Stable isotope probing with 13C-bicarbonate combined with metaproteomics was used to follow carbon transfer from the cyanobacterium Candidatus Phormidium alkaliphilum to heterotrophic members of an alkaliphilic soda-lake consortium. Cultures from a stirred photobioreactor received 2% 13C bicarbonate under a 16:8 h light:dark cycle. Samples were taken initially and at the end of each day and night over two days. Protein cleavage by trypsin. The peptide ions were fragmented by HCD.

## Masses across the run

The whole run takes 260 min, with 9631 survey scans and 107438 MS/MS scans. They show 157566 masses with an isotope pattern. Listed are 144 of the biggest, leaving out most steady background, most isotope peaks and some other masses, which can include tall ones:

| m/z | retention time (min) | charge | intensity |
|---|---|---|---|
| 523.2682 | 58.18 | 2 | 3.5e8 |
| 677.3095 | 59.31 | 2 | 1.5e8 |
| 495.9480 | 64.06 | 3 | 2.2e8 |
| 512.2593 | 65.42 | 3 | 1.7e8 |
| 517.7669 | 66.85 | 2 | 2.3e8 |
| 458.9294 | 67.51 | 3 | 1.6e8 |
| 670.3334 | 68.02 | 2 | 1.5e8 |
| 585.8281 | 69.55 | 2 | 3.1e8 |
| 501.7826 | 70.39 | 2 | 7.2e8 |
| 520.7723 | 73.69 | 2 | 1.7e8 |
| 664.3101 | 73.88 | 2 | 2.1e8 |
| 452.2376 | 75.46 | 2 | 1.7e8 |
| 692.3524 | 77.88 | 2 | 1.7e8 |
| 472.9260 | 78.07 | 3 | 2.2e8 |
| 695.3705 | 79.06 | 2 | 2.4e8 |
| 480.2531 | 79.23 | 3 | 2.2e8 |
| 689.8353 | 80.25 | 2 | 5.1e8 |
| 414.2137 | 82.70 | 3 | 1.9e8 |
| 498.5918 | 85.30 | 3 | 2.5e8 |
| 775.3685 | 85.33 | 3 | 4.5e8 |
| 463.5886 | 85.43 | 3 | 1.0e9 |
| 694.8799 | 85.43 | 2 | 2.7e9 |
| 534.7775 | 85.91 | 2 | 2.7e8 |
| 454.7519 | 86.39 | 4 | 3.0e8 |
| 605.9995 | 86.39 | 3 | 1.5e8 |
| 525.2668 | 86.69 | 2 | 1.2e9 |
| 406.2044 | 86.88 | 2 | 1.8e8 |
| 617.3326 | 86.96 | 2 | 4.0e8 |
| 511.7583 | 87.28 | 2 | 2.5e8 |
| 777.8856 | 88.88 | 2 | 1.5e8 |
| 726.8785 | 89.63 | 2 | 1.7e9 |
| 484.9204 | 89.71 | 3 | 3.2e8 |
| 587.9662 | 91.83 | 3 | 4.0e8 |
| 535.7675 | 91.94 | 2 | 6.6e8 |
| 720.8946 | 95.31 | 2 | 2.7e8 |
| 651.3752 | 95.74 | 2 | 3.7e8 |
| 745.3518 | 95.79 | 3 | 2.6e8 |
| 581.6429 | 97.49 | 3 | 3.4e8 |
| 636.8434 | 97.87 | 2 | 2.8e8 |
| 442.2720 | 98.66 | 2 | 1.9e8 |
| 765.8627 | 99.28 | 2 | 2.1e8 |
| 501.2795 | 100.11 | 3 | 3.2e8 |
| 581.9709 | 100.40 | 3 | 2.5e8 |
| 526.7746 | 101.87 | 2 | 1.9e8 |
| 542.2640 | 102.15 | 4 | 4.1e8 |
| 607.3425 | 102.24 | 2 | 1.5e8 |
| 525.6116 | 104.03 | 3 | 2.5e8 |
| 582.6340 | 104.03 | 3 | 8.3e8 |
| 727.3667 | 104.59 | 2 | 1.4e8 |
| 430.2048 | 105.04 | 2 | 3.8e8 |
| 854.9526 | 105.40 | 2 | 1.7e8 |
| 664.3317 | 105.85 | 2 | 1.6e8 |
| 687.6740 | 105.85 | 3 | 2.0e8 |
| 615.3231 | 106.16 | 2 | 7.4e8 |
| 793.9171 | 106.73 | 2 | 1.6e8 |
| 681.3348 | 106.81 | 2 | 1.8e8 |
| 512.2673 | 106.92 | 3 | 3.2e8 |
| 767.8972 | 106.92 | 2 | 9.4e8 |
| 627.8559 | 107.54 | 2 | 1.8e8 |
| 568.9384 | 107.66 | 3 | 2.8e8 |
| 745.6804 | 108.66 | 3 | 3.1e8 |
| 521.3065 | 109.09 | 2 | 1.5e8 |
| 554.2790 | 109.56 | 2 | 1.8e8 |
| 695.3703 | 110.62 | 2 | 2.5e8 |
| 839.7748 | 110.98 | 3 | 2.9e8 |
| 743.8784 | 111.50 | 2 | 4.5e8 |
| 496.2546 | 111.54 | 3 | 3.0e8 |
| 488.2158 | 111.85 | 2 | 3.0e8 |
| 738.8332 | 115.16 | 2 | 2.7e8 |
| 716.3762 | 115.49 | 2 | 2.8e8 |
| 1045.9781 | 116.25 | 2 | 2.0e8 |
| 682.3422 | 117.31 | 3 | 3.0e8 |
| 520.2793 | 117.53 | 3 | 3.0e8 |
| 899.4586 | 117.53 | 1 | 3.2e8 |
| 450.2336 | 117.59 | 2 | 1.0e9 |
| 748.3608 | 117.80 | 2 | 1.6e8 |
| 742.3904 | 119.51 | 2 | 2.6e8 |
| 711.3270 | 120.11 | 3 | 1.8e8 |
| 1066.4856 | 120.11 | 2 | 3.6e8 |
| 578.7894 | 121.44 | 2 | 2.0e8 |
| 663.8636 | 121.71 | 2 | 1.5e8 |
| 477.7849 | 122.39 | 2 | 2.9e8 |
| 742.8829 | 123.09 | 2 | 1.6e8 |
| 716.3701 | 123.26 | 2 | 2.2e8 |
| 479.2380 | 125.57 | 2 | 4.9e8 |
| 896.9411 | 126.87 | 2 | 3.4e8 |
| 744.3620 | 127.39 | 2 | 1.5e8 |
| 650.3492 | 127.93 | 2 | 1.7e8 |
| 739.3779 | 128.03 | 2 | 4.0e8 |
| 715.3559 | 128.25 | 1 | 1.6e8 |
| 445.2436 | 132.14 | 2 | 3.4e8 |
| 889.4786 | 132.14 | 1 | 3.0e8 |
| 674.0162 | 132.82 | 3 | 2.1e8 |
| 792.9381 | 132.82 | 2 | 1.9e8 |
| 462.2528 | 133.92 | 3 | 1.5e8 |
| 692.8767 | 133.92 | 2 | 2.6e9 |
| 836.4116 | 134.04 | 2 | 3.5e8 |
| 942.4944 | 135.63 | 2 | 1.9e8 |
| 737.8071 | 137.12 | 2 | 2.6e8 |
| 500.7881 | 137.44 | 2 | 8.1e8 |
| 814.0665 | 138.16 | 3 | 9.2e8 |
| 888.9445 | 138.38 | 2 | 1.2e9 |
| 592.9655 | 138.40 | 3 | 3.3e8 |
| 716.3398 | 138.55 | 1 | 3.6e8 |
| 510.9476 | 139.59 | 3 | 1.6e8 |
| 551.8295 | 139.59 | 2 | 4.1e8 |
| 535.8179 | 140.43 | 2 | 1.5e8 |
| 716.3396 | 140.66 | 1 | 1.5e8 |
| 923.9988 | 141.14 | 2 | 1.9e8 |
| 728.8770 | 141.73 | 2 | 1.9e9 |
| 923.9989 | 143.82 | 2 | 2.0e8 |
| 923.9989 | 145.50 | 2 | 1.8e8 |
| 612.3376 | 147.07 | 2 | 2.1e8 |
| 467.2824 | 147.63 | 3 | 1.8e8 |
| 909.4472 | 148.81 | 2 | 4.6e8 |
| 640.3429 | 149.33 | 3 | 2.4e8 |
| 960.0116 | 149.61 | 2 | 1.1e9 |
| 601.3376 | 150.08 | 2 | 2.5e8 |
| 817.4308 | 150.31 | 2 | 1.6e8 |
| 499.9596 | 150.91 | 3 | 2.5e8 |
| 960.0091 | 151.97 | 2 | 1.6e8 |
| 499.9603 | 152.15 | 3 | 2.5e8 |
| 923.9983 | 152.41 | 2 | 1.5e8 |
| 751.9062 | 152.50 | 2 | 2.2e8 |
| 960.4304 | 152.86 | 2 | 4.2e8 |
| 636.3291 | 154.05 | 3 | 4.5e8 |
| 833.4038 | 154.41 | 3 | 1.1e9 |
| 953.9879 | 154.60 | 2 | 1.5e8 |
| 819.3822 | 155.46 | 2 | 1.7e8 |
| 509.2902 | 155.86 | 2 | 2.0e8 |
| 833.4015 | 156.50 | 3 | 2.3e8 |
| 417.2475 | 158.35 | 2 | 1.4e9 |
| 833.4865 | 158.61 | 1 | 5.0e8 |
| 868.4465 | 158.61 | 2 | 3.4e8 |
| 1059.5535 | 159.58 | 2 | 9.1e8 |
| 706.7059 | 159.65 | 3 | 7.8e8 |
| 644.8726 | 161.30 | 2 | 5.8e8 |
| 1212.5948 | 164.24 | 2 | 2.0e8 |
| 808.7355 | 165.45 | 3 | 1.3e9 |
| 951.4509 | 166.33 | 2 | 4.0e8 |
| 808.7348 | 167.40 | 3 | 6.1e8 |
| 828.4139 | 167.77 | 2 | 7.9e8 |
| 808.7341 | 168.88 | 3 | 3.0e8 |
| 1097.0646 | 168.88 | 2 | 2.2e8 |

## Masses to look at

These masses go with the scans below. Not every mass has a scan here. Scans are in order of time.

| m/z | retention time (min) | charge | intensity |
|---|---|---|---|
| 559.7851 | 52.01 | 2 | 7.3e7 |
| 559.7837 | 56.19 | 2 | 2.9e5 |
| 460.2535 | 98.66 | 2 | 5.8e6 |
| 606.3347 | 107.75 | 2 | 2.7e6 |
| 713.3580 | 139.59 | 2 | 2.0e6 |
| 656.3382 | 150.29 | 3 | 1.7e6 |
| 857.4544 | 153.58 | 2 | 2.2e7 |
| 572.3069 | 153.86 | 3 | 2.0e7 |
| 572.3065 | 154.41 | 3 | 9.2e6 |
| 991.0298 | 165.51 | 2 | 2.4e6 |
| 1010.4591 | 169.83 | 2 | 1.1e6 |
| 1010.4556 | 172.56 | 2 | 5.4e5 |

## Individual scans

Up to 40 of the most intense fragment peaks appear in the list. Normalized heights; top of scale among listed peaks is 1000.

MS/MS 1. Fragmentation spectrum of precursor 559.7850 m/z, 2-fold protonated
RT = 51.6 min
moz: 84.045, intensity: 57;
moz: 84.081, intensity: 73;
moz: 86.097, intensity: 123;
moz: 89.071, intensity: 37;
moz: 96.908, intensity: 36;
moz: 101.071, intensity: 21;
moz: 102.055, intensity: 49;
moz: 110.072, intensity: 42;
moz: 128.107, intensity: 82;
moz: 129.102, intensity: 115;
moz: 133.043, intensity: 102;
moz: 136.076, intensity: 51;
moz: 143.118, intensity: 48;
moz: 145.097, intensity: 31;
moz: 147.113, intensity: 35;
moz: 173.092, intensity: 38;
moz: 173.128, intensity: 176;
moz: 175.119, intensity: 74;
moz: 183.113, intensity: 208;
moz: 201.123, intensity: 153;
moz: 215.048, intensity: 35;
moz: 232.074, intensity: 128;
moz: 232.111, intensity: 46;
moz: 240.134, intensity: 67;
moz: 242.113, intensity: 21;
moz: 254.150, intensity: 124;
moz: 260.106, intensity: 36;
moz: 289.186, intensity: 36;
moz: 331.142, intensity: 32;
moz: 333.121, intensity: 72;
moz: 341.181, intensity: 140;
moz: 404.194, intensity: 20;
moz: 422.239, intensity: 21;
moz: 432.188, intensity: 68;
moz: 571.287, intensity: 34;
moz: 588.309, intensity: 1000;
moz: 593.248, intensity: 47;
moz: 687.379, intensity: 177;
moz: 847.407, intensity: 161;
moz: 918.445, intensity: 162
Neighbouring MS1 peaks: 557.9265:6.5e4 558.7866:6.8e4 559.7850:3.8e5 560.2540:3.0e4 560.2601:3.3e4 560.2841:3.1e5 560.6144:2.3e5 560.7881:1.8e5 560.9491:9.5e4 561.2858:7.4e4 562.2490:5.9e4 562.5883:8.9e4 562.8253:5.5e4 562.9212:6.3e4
ID: VTAC(+57.02)VPSQTR
Confidence in the match: 0.99
Peak identities:
m/z 84.045: imm Q-NH3
m/z 101.071: imm Q
m/z 133.043: imm C(cam)
m/z 145.097: TA-CO internal
m/z 173.092: TA internal
m/z 173.128: a2
m/z 175.119: y1
m/z 183.113: b2-H2O
m/z 201.123: b2
m/z 232.074: AC(+57.02) internal
m/z 232.111: C(+57.02)V-CO internal
m/z 254.150: b3-H2O
m/z 260.106: C(+57.02)V internal
m/z 331.142: AC(+57.02)V internal
m/z 333.121: TAC(+57.02) internal
m/z 404.194: a4
m/z 432.188: b4
m/z 571.287: y5-NH3
m/z 588.309: y5
m/z 687.379: y6
m/z 847.407: y7
m/z 918.445: y8

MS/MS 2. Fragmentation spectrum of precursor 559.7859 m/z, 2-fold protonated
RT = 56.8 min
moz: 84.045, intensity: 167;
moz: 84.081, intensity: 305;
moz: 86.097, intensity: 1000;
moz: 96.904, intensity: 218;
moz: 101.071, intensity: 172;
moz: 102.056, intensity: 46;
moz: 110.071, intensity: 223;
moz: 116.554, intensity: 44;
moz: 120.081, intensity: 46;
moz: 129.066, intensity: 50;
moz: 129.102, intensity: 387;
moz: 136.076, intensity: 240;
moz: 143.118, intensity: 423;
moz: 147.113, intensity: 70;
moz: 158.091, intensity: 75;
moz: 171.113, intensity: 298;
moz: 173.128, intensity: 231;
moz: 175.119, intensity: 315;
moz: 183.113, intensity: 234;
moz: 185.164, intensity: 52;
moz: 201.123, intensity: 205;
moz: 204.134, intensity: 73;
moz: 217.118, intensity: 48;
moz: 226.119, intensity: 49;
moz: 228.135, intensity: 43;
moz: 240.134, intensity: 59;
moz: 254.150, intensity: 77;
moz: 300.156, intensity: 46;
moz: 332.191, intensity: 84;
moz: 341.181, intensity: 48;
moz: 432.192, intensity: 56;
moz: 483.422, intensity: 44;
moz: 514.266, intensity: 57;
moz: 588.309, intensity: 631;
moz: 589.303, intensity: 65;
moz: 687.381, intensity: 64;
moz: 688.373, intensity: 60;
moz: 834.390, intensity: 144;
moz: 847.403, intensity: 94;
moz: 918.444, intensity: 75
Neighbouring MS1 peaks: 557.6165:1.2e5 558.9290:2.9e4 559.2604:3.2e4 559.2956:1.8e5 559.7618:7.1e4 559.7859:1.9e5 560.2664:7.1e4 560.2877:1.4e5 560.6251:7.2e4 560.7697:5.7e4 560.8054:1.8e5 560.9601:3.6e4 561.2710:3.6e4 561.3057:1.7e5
The same precursor as scan 1, but 5 min later. Shared peaks include scan 1's b2, b4, y1, y5, y6, y7 and y8.
ID: VTAC(+57.02)VPSQTR
Confidence in the match: 0.99
Peak identities:
m/z 84.045: imm Q-NH3
m/z 101.071: imm Q
m/z 158.091: y1-NH3
m/z 173.128: a2
m/z 175.119: y1
m/z 183.113: b2-H2O
m/z 201.123: b2
m/z 254.150: b3-H2O
m/z 432.192: b4
m/z 588.309: y5
m/z 687.381: y6
m/z 847.403: y7
m/z 918.444: y8

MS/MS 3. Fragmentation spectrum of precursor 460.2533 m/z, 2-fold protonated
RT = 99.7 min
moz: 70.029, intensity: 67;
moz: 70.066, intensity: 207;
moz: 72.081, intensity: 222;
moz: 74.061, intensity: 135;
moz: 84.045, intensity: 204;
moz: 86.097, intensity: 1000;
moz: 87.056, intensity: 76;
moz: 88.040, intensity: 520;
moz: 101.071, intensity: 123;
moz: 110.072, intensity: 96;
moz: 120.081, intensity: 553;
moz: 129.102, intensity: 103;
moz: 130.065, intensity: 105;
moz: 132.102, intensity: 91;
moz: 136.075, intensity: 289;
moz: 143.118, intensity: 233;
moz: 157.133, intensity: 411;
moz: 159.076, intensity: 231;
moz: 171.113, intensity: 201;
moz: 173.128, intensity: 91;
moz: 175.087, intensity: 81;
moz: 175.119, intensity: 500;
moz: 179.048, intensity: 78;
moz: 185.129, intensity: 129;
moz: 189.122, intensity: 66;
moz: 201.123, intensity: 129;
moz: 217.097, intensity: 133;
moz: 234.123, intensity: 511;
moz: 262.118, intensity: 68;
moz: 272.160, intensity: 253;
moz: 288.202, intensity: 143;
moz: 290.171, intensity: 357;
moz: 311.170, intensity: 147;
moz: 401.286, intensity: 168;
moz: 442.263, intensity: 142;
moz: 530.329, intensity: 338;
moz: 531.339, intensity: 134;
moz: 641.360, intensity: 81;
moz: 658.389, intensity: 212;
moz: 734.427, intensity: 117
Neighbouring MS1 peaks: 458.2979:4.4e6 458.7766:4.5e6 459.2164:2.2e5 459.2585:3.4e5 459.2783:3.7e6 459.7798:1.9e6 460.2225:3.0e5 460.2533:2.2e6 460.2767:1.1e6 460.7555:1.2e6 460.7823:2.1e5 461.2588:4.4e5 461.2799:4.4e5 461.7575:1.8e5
ID: NFQEILR
Confidence in the match: 0.99
Peak identities:
m/z 84.045: imm E-H2O
m/z 86.097: imm L/I
m/z 87.056: a1
m/z 101.071: imm Q
m/z 120.081: imm F
m/z 175.119: y1
m/z 234.123: a2
m/z 262.118: b2
m/z 288.202: y2
m/z 401.286: y3
m/z 530.329: y4
m/z 641.360: y5-NH3
m/z 658.389: y5

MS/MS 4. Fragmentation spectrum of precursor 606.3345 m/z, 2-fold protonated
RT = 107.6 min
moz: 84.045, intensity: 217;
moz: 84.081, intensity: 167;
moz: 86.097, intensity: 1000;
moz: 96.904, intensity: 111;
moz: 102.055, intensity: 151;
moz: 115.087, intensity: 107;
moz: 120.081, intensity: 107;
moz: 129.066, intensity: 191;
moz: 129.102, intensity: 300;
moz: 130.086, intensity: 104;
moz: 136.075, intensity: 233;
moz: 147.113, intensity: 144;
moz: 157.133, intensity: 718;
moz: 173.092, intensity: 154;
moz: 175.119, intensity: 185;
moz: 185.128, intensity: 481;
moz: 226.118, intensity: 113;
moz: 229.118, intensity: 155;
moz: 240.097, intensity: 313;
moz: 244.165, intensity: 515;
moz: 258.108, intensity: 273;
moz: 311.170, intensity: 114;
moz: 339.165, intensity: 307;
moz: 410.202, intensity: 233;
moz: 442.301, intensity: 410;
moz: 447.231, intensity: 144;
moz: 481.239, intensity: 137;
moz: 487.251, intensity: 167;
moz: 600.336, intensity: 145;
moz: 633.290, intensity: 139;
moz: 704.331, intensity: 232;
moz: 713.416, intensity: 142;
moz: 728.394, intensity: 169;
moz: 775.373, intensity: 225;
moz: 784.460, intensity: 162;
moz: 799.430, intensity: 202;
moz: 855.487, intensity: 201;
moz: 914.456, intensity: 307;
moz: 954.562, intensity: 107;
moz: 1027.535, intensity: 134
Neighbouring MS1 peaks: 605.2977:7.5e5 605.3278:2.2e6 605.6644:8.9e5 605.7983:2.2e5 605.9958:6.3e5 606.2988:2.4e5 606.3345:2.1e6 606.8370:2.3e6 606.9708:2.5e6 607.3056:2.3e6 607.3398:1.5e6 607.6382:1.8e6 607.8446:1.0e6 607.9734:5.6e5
ID: LADGLPLEEVR
Confidence in the match: 0.35
Other possibilities: none of these, 0.65
Peak identities:
m/z 84.045: imm E-H2O
m/z 86.097: imm L/I
m/z 102.055: imm E
m/z 157.133: a2
m/z 175.119: y1
m/z 185.128: b2
m/z 339.165: b4-H2O
m/z 855.487: y7
m/z 1027.535: y9

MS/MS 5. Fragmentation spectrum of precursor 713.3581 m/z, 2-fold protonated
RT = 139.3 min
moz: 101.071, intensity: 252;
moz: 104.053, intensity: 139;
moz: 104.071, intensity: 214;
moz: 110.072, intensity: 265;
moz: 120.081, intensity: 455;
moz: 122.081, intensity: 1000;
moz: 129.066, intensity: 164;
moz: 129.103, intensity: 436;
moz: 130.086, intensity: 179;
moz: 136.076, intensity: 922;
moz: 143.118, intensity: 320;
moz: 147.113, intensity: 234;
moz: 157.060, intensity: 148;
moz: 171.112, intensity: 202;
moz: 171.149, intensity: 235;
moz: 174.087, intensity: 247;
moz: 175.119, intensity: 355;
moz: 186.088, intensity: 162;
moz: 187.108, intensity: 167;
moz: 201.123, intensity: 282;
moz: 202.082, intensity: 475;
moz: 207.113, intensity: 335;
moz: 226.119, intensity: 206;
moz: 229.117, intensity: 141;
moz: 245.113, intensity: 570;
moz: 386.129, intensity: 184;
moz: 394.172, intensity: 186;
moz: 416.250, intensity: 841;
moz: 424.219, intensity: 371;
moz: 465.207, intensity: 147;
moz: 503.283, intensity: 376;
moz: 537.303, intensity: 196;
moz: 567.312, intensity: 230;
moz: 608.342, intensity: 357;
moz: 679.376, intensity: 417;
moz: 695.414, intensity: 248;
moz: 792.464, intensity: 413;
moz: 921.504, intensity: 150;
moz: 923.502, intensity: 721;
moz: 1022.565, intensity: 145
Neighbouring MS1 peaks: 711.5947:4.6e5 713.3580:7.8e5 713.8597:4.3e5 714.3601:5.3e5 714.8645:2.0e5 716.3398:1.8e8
ID: NSDSVMLAAIGGYK
Confidence in the match: 0.99
Peak identities:
m/z 104.053: imm M
m/z 129.103: y1-H2O
m/z 130.086: y1-NH3
m/z 136.076: imm Y
m/z 143.118: IG-CO internal
m/z 147.113: y1
m/z 171.112: IG internal
m/z 174.087: a2
m/z 187.108: SV internal
m/z 202.082: b2
m/z 386.129: b4-H2O
m/z 424.219: y4
m/z 537.303: y5
m/z 608.342: y6
m/z 679.376: y7
m/z 792.464: y8
m/z 923.502: y9
m/z 1022.565: y10

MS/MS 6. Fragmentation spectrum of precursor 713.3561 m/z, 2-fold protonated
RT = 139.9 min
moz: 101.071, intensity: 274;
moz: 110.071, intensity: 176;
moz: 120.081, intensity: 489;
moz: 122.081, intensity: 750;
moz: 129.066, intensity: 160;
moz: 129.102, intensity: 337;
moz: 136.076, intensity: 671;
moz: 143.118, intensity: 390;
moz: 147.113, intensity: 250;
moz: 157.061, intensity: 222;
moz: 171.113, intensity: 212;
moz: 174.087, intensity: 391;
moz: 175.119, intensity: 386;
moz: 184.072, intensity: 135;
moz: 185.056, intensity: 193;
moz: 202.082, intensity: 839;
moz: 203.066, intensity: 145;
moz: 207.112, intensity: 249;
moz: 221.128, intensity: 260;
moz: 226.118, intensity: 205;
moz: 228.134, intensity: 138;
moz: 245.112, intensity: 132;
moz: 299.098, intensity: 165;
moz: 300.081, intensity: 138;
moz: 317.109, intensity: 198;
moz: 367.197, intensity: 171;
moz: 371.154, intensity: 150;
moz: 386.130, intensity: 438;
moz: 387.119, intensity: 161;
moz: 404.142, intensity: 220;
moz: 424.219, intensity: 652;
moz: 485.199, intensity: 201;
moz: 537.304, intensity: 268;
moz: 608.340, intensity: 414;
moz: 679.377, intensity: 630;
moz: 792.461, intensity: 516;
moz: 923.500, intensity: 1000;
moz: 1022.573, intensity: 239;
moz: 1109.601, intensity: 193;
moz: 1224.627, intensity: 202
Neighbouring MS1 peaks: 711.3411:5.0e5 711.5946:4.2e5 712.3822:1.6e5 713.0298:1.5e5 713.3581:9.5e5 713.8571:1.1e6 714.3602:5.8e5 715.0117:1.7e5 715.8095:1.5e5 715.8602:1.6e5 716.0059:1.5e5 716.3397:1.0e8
The same precursor as scan 5. The peaks in common include that scan's y1, y4, y5, y6, y7, y8, y9 and y10.
ID: NSDSVMLAAIGGYK
Confidence in the match: 0.99
Peak identities:
m/z 129.102: y1-H2O
m/z 136.076: imm Y
m/z 143.118: IG-CO internal
m/z 147.113: y1
m/z 171.113: IG internal
m/z 174.087: a2
m/z 184.072: b2-H2O
m/z 185.056: b2-NH3
m/z 202.082: b2
m/z 203.066: SD internal
m/z 228.134: IGG internal
m/z 299.098: b3-H2O
m/z 300.081: b3-NH3
m/z 317.109: b3
m/z 367.197: y3
m/z 386.130: b4-H2O
m/z 404.142: b4
m/z 424.219: y4
m/z 485.199: b5-H2O
m/z 537.304: y5
m/z 608.340: y6
m/z 679.377: y7
m/z 792.461: y8
m/z 923.500: y9
m/z 1022.573: y10
m/z 1109.601: y11
m/z 1224.627: y12

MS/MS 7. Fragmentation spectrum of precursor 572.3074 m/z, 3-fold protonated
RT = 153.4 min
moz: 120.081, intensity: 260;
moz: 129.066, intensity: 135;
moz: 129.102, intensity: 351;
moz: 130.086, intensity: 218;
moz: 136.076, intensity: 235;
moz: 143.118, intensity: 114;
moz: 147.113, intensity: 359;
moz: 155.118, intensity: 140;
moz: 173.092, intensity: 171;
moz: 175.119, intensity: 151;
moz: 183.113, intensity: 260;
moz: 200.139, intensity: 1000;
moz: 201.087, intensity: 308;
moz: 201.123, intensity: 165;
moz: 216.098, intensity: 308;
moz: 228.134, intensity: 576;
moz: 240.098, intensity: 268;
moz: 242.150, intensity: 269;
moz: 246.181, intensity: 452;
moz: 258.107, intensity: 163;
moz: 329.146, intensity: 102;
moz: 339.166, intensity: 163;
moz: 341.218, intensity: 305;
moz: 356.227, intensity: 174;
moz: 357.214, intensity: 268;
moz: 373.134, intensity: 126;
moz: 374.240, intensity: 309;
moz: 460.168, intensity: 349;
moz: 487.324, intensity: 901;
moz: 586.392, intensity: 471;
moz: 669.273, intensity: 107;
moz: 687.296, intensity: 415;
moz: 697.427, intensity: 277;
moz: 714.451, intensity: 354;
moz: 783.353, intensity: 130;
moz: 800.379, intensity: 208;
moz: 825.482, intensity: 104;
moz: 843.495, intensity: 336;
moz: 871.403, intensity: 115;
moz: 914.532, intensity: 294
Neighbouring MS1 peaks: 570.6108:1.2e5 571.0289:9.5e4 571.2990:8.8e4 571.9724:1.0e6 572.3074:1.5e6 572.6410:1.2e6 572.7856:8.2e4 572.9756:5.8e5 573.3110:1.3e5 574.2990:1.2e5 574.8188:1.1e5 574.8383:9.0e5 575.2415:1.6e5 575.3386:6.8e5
ID: NLSQEEIAEQVVQVK with an M+1 precursor
Confidence in the match: 0.85
Other possibilities: none of these, 0.15
Peak identities:
m/z 129.102: y1-H2O
m/z 130.086: y1-NH3
m/z 147.113: y1
m/z 200.139: a2
m/z 228.134: b2
m/z 246.181: y2
m/z 329.146: AEQ internal
m/z 356.227: y3-H2O
m/z 357.214: y3-NH3
m/z 374.240: y3

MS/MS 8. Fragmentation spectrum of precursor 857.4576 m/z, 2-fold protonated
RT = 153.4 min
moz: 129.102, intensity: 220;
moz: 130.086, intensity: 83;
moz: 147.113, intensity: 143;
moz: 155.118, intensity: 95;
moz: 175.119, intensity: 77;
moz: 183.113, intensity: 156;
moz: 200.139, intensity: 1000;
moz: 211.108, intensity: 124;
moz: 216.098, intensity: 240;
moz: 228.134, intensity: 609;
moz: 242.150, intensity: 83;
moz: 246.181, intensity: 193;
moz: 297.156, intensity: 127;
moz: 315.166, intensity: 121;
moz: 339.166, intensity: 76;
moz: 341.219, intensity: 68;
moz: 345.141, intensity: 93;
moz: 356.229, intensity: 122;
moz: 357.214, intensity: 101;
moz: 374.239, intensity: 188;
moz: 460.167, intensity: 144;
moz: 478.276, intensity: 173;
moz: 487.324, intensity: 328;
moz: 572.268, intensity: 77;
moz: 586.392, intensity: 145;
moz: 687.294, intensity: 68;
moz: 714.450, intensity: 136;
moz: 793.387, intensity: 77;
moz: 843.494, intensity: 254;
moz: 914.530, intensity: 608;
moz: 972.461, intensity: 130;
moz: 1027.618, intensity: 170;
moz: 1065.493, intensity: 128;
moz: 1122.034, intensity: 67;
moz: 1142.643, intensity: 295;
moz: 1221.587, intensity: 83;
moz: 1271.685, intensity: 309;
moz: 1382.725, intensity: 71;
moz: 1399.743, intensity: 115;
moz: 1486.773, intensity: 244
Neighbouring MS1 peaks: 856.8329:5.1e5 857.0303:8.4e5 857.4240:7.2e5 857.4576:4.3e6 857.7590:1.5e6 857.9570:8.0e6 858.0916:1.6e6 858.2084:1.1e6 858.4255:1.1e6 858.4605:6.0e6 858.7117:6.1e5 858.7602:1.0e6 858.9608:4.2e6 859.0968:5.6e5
ID: NLSQEEIAEQVVQVK
Confidence in the match: 0.99
Peak identities:
m/z 129.102: y1-H2O
m/z 130.086: y1-NH3
m/z 147.113: y1
m/z 200.139: a2
m/z 211.108: b2-NH3
m/z 216.098: SQ internal
m/z 228.134: b2
m/z 246.181: y2
m/z 297.156: b3-H2O
m/z 315.166: b3
m/z 345.141: SQE internal
m/z 356.229: y3-H2O
m/z 357.214: y3-NH3
m/z 374.239: y3
m/z 572.268: b5
m/z 1142.643: y10
m/z 1271.685: y11
m/z 1382.725: y12-NH3
m/z 1399.743: y12
m/z 1486.773: y13

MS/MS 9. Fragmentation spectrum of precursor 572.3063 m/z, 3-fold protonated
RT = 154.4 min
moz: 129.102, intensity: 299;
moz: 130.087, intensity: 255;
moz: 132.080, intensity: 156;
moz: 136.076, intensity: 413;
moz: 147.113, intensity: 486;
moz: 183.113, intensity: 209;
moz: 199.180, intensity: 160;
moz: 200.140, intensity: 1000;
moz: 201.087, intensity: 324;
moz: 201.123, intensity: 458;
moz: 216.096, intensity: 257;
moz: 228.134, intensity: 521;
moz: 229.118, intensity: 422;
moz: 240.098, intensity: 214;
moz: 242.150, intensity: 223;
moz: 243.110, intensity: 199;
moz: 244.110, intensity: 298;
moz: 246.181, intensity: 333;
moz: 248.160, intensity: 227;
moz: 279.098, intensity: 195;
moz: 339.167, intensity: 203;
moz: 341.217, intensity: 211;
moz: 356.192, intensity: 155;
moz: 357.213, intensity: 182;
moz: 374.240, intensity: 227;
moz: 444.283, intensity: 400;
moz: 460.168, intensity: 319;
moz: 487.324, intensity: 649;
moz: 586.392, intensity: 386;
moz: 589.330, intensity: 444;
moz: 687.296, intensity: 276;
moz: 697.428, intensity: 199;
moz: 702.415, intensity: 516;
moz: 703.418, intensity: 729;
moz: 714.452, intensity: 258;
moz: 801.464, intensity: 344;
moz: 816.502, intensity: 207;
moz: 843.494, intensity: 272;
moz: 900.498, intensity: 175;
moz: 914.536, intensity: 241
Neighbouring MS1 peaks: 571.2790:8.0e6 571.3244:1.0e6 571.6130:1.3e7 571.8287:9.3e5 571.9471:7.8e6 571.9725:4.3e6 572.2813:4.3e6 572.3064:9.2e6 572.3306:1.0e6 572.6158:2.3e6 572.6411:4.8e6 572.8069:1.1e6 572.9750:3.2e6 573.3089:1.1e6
ID: NLSQEEIAEQVVQVK with an M+1 precursor
Confidence in the match: 0.90
Peak identities:
m/z 129.102: y1-H2O
m/z 130.087: y1-NH3
m/z 147.113: y1
m/z 200.140: a2
m/z 228.134: b2
m/z 246.181: y2
m/z 357.213: y3-NH3
m/z 374.240: y3

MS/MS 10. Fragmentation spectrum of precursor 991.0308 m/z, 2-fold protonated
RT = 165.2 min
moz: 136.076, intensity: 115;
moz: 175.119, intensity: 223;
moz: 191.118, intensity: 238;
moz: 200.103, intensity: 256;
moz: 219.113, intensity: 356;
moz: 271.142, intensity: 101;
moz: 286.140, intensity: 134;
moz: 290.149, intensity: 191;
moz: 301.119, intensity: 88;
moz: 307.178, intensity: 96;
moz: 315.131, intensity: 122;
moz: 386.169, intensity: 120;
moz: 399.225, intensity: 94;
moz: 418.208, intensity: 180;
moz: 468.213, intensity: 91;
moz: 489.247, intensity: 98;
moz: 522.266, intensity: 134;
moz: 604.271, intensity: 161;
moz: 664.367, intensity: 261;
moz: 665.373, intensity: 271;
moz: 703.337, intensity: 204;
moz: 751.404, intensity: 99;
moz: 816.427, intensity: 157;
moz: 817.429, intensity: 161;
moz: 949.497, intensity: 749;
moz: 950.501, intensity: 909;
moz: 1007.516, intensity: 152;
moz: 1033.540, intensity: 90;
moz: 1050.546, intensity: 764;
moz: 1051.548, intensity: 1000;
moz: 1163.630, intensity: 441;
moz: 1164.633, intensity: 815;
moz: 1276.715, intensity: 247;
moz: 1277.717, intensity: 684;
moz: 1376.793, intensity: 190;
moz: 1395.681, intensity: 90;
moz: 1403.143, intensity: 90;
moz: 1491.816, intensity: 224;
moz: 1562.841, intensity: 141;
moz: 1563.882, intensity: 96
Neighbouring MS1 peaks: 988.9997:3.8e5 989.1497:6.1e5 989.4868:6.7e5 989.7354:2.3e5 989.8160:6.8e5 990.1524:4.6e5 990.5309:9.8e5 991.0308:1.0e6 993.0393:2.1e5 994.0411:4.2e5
ID: AFAQADVLITPTSPTTAFK with an M+2 precursor
Confidence in the match: 0.99
Peak identities:
m/z 191.118: a2
m/z 219.113: b2
m/z 271.142: AQA internal
m/z 286.140: ADV internal
m/z 290.149: b3
m/z 315.131: QAD internal
m/z 386.169: AQAD internal
m/z 399.225: ADVL internal
m/z 418.208: b4
m/z 489.247: b5
m/z 604.271: b6
m/z 664.367: y6
m/z 665.373: y6 iso1
m/z 703.337: b7
m/z 751.404: y7
m/z 816.427: b8
m/z 817.429: b8 iso1
m/z 949.497: y9
m/z 950.501: y9 iso1
m/z 1050.546: y10
m/z 1051.548: y10 iso1
m/z 1163.630: y11
m/z 1164.633: y11 iso1
m/z 1276.715: y12
m/z 1277.717: y12 iso1

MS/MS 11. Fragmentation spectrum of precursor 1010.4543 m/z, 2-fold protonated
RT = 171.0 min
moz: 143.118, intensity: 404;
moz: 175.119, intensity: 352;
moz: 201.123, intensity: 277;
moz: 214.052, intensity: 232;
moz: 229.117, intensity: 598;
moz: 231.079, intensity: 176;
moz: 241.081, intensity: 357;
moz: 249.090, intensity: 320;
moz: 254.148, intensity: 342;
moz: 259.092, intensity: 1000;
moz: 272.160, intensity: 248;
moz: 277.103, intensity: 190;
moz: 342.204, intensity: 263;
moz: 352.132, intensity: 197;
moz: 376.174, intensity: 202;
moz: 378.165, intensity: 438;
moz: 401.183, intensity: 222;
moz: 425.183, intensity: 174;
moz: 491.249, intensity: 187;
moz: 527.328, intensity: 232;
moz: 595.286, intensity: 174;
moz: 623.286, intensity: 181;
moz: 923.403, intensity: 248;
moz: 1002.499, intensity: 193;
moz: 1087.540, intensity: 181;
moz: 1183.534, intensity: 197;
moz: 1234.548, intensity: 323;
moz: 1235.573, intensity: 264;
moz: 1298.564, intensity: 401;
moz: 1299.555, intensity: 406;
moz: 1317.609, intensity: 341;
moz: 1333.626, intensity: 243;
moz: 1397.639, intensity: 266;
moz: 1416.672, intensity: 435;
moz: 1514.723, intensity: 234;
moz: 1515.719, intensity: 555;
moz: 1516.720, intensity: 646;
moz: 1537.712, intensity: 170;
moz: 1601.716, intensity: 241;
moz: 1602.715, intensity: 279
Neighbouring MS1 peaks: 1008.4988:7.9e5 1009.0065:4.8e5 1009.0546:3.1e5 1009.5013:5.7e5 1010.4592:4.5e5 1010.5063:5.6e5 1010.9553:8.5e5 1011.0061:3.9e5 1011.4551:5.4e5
ID: GITM(+15.99)GFVDLMREDYVEE
Confidence in the match: 0.90
Peak identities:
m/z 143.118: a2
m/z 254.148: b3-H2O
m/z 259.092: y2-H2O
m/z 272.160: b3
m/z 277.103: y2
m/z 352.132: M(+15.99)GF internal
m/z 376.174: y3
m/z 378.165: DYV internal
m/z 401.183: b4-H2O
m/z 623.286: b6
m/z 1183.534: y9
m/z 1298.564: y10
m/z 1397.639: y11
m/z 1601.716: y13
m/z 1602.715: y13 iso1

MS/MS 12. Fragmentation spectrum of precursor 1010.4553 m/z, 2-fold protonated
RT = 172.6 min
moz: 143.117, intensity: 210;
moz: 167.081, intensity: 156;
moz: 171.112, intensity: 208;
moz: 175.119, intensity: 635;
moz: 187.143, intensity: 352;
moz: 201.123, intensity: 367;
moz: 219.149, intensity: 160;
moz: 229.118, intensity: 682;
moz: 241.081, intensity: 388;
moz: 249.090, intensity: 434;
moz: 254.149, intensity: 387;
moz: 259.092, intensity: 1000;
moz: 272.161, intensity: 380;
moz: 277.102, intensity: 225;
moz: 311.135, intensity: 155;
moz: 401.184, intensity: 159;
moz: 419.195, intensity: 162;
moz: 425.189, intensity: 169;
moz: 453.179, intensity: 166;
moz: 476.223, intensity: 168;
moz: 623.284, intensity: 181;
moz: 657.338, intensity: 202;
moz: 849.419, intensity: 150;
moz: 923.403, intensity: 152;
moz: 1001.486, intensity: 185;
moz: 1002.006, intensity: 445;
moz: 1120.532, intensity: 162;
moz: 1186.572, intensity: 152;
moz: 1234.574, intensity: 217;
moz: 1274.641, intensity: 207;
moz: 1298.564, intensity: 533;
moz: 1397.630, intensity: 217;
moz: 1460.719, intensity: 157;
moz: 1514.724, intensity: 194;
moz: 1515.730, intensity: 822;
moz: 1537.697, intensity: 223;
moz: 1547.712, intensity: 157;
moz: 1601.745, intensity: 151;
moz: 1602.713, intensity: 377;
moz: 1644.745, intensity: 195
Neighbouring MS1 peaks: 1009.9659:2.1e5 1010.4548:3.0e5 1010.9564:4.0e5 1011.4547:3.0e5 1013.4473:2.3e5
Same precursor as scan 11, but 2 min later. The peaks in common include that scan's b3, b6, y2, y10, y11 and y13.
ID: GITM(+15.99)GFVDLMREDYVEE
Confidence in the match: 0.99
Peak identities:
m/z 143.117: a2
m/z 171.112: b2
m/z 254.149: b3-H2O
m/z 259.092: y2-H2O
m/z 272.161: b3
m/z 277.102: y2
m/z 401.184: b4-H2O
m/z 419.195: b4
m/z 453.179: TM(+15.99)GF internal
m/z 476.223: b5
m/z 623.284: b6
m/z 1298.564: y10
m/z 1397.630: y11
m/z 1601.745: y13
m/z 1644.745: b14

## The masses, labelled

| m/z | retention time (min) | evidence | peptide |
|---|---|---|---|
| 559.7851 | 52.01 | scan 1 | VTAC(+57.02)VPSQTR |
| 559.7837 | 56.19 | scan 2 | VTAC(+57.02)VPSQTR |
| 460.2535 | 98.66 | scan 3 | NFQEILR |
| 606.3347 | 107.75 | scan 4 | LADGLPLEEVR (only a guess) |
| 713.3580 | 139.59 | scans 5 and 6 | NSDSVMLAAIGGYK |
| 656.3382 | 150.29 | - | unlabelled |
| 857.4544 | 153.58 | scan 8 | NLSQEEIAEQVVQVK |
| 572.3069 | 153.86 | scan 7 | NLSQEEIAEQVVQVK with an M+1 precursor |
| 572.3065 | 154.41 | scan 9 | NLSQEEIAEQVVQVK with an M+1 precursor |
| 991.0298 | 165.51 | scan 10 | AFAQADVLITPTSPTTAFK with an M+2 precursor |
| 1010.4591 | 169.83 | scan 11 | GITM(+15.99)GFVDLMREDYVEE |
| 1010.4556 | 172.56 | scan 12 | GITM(+15.99)GFVDLMREDYVEE |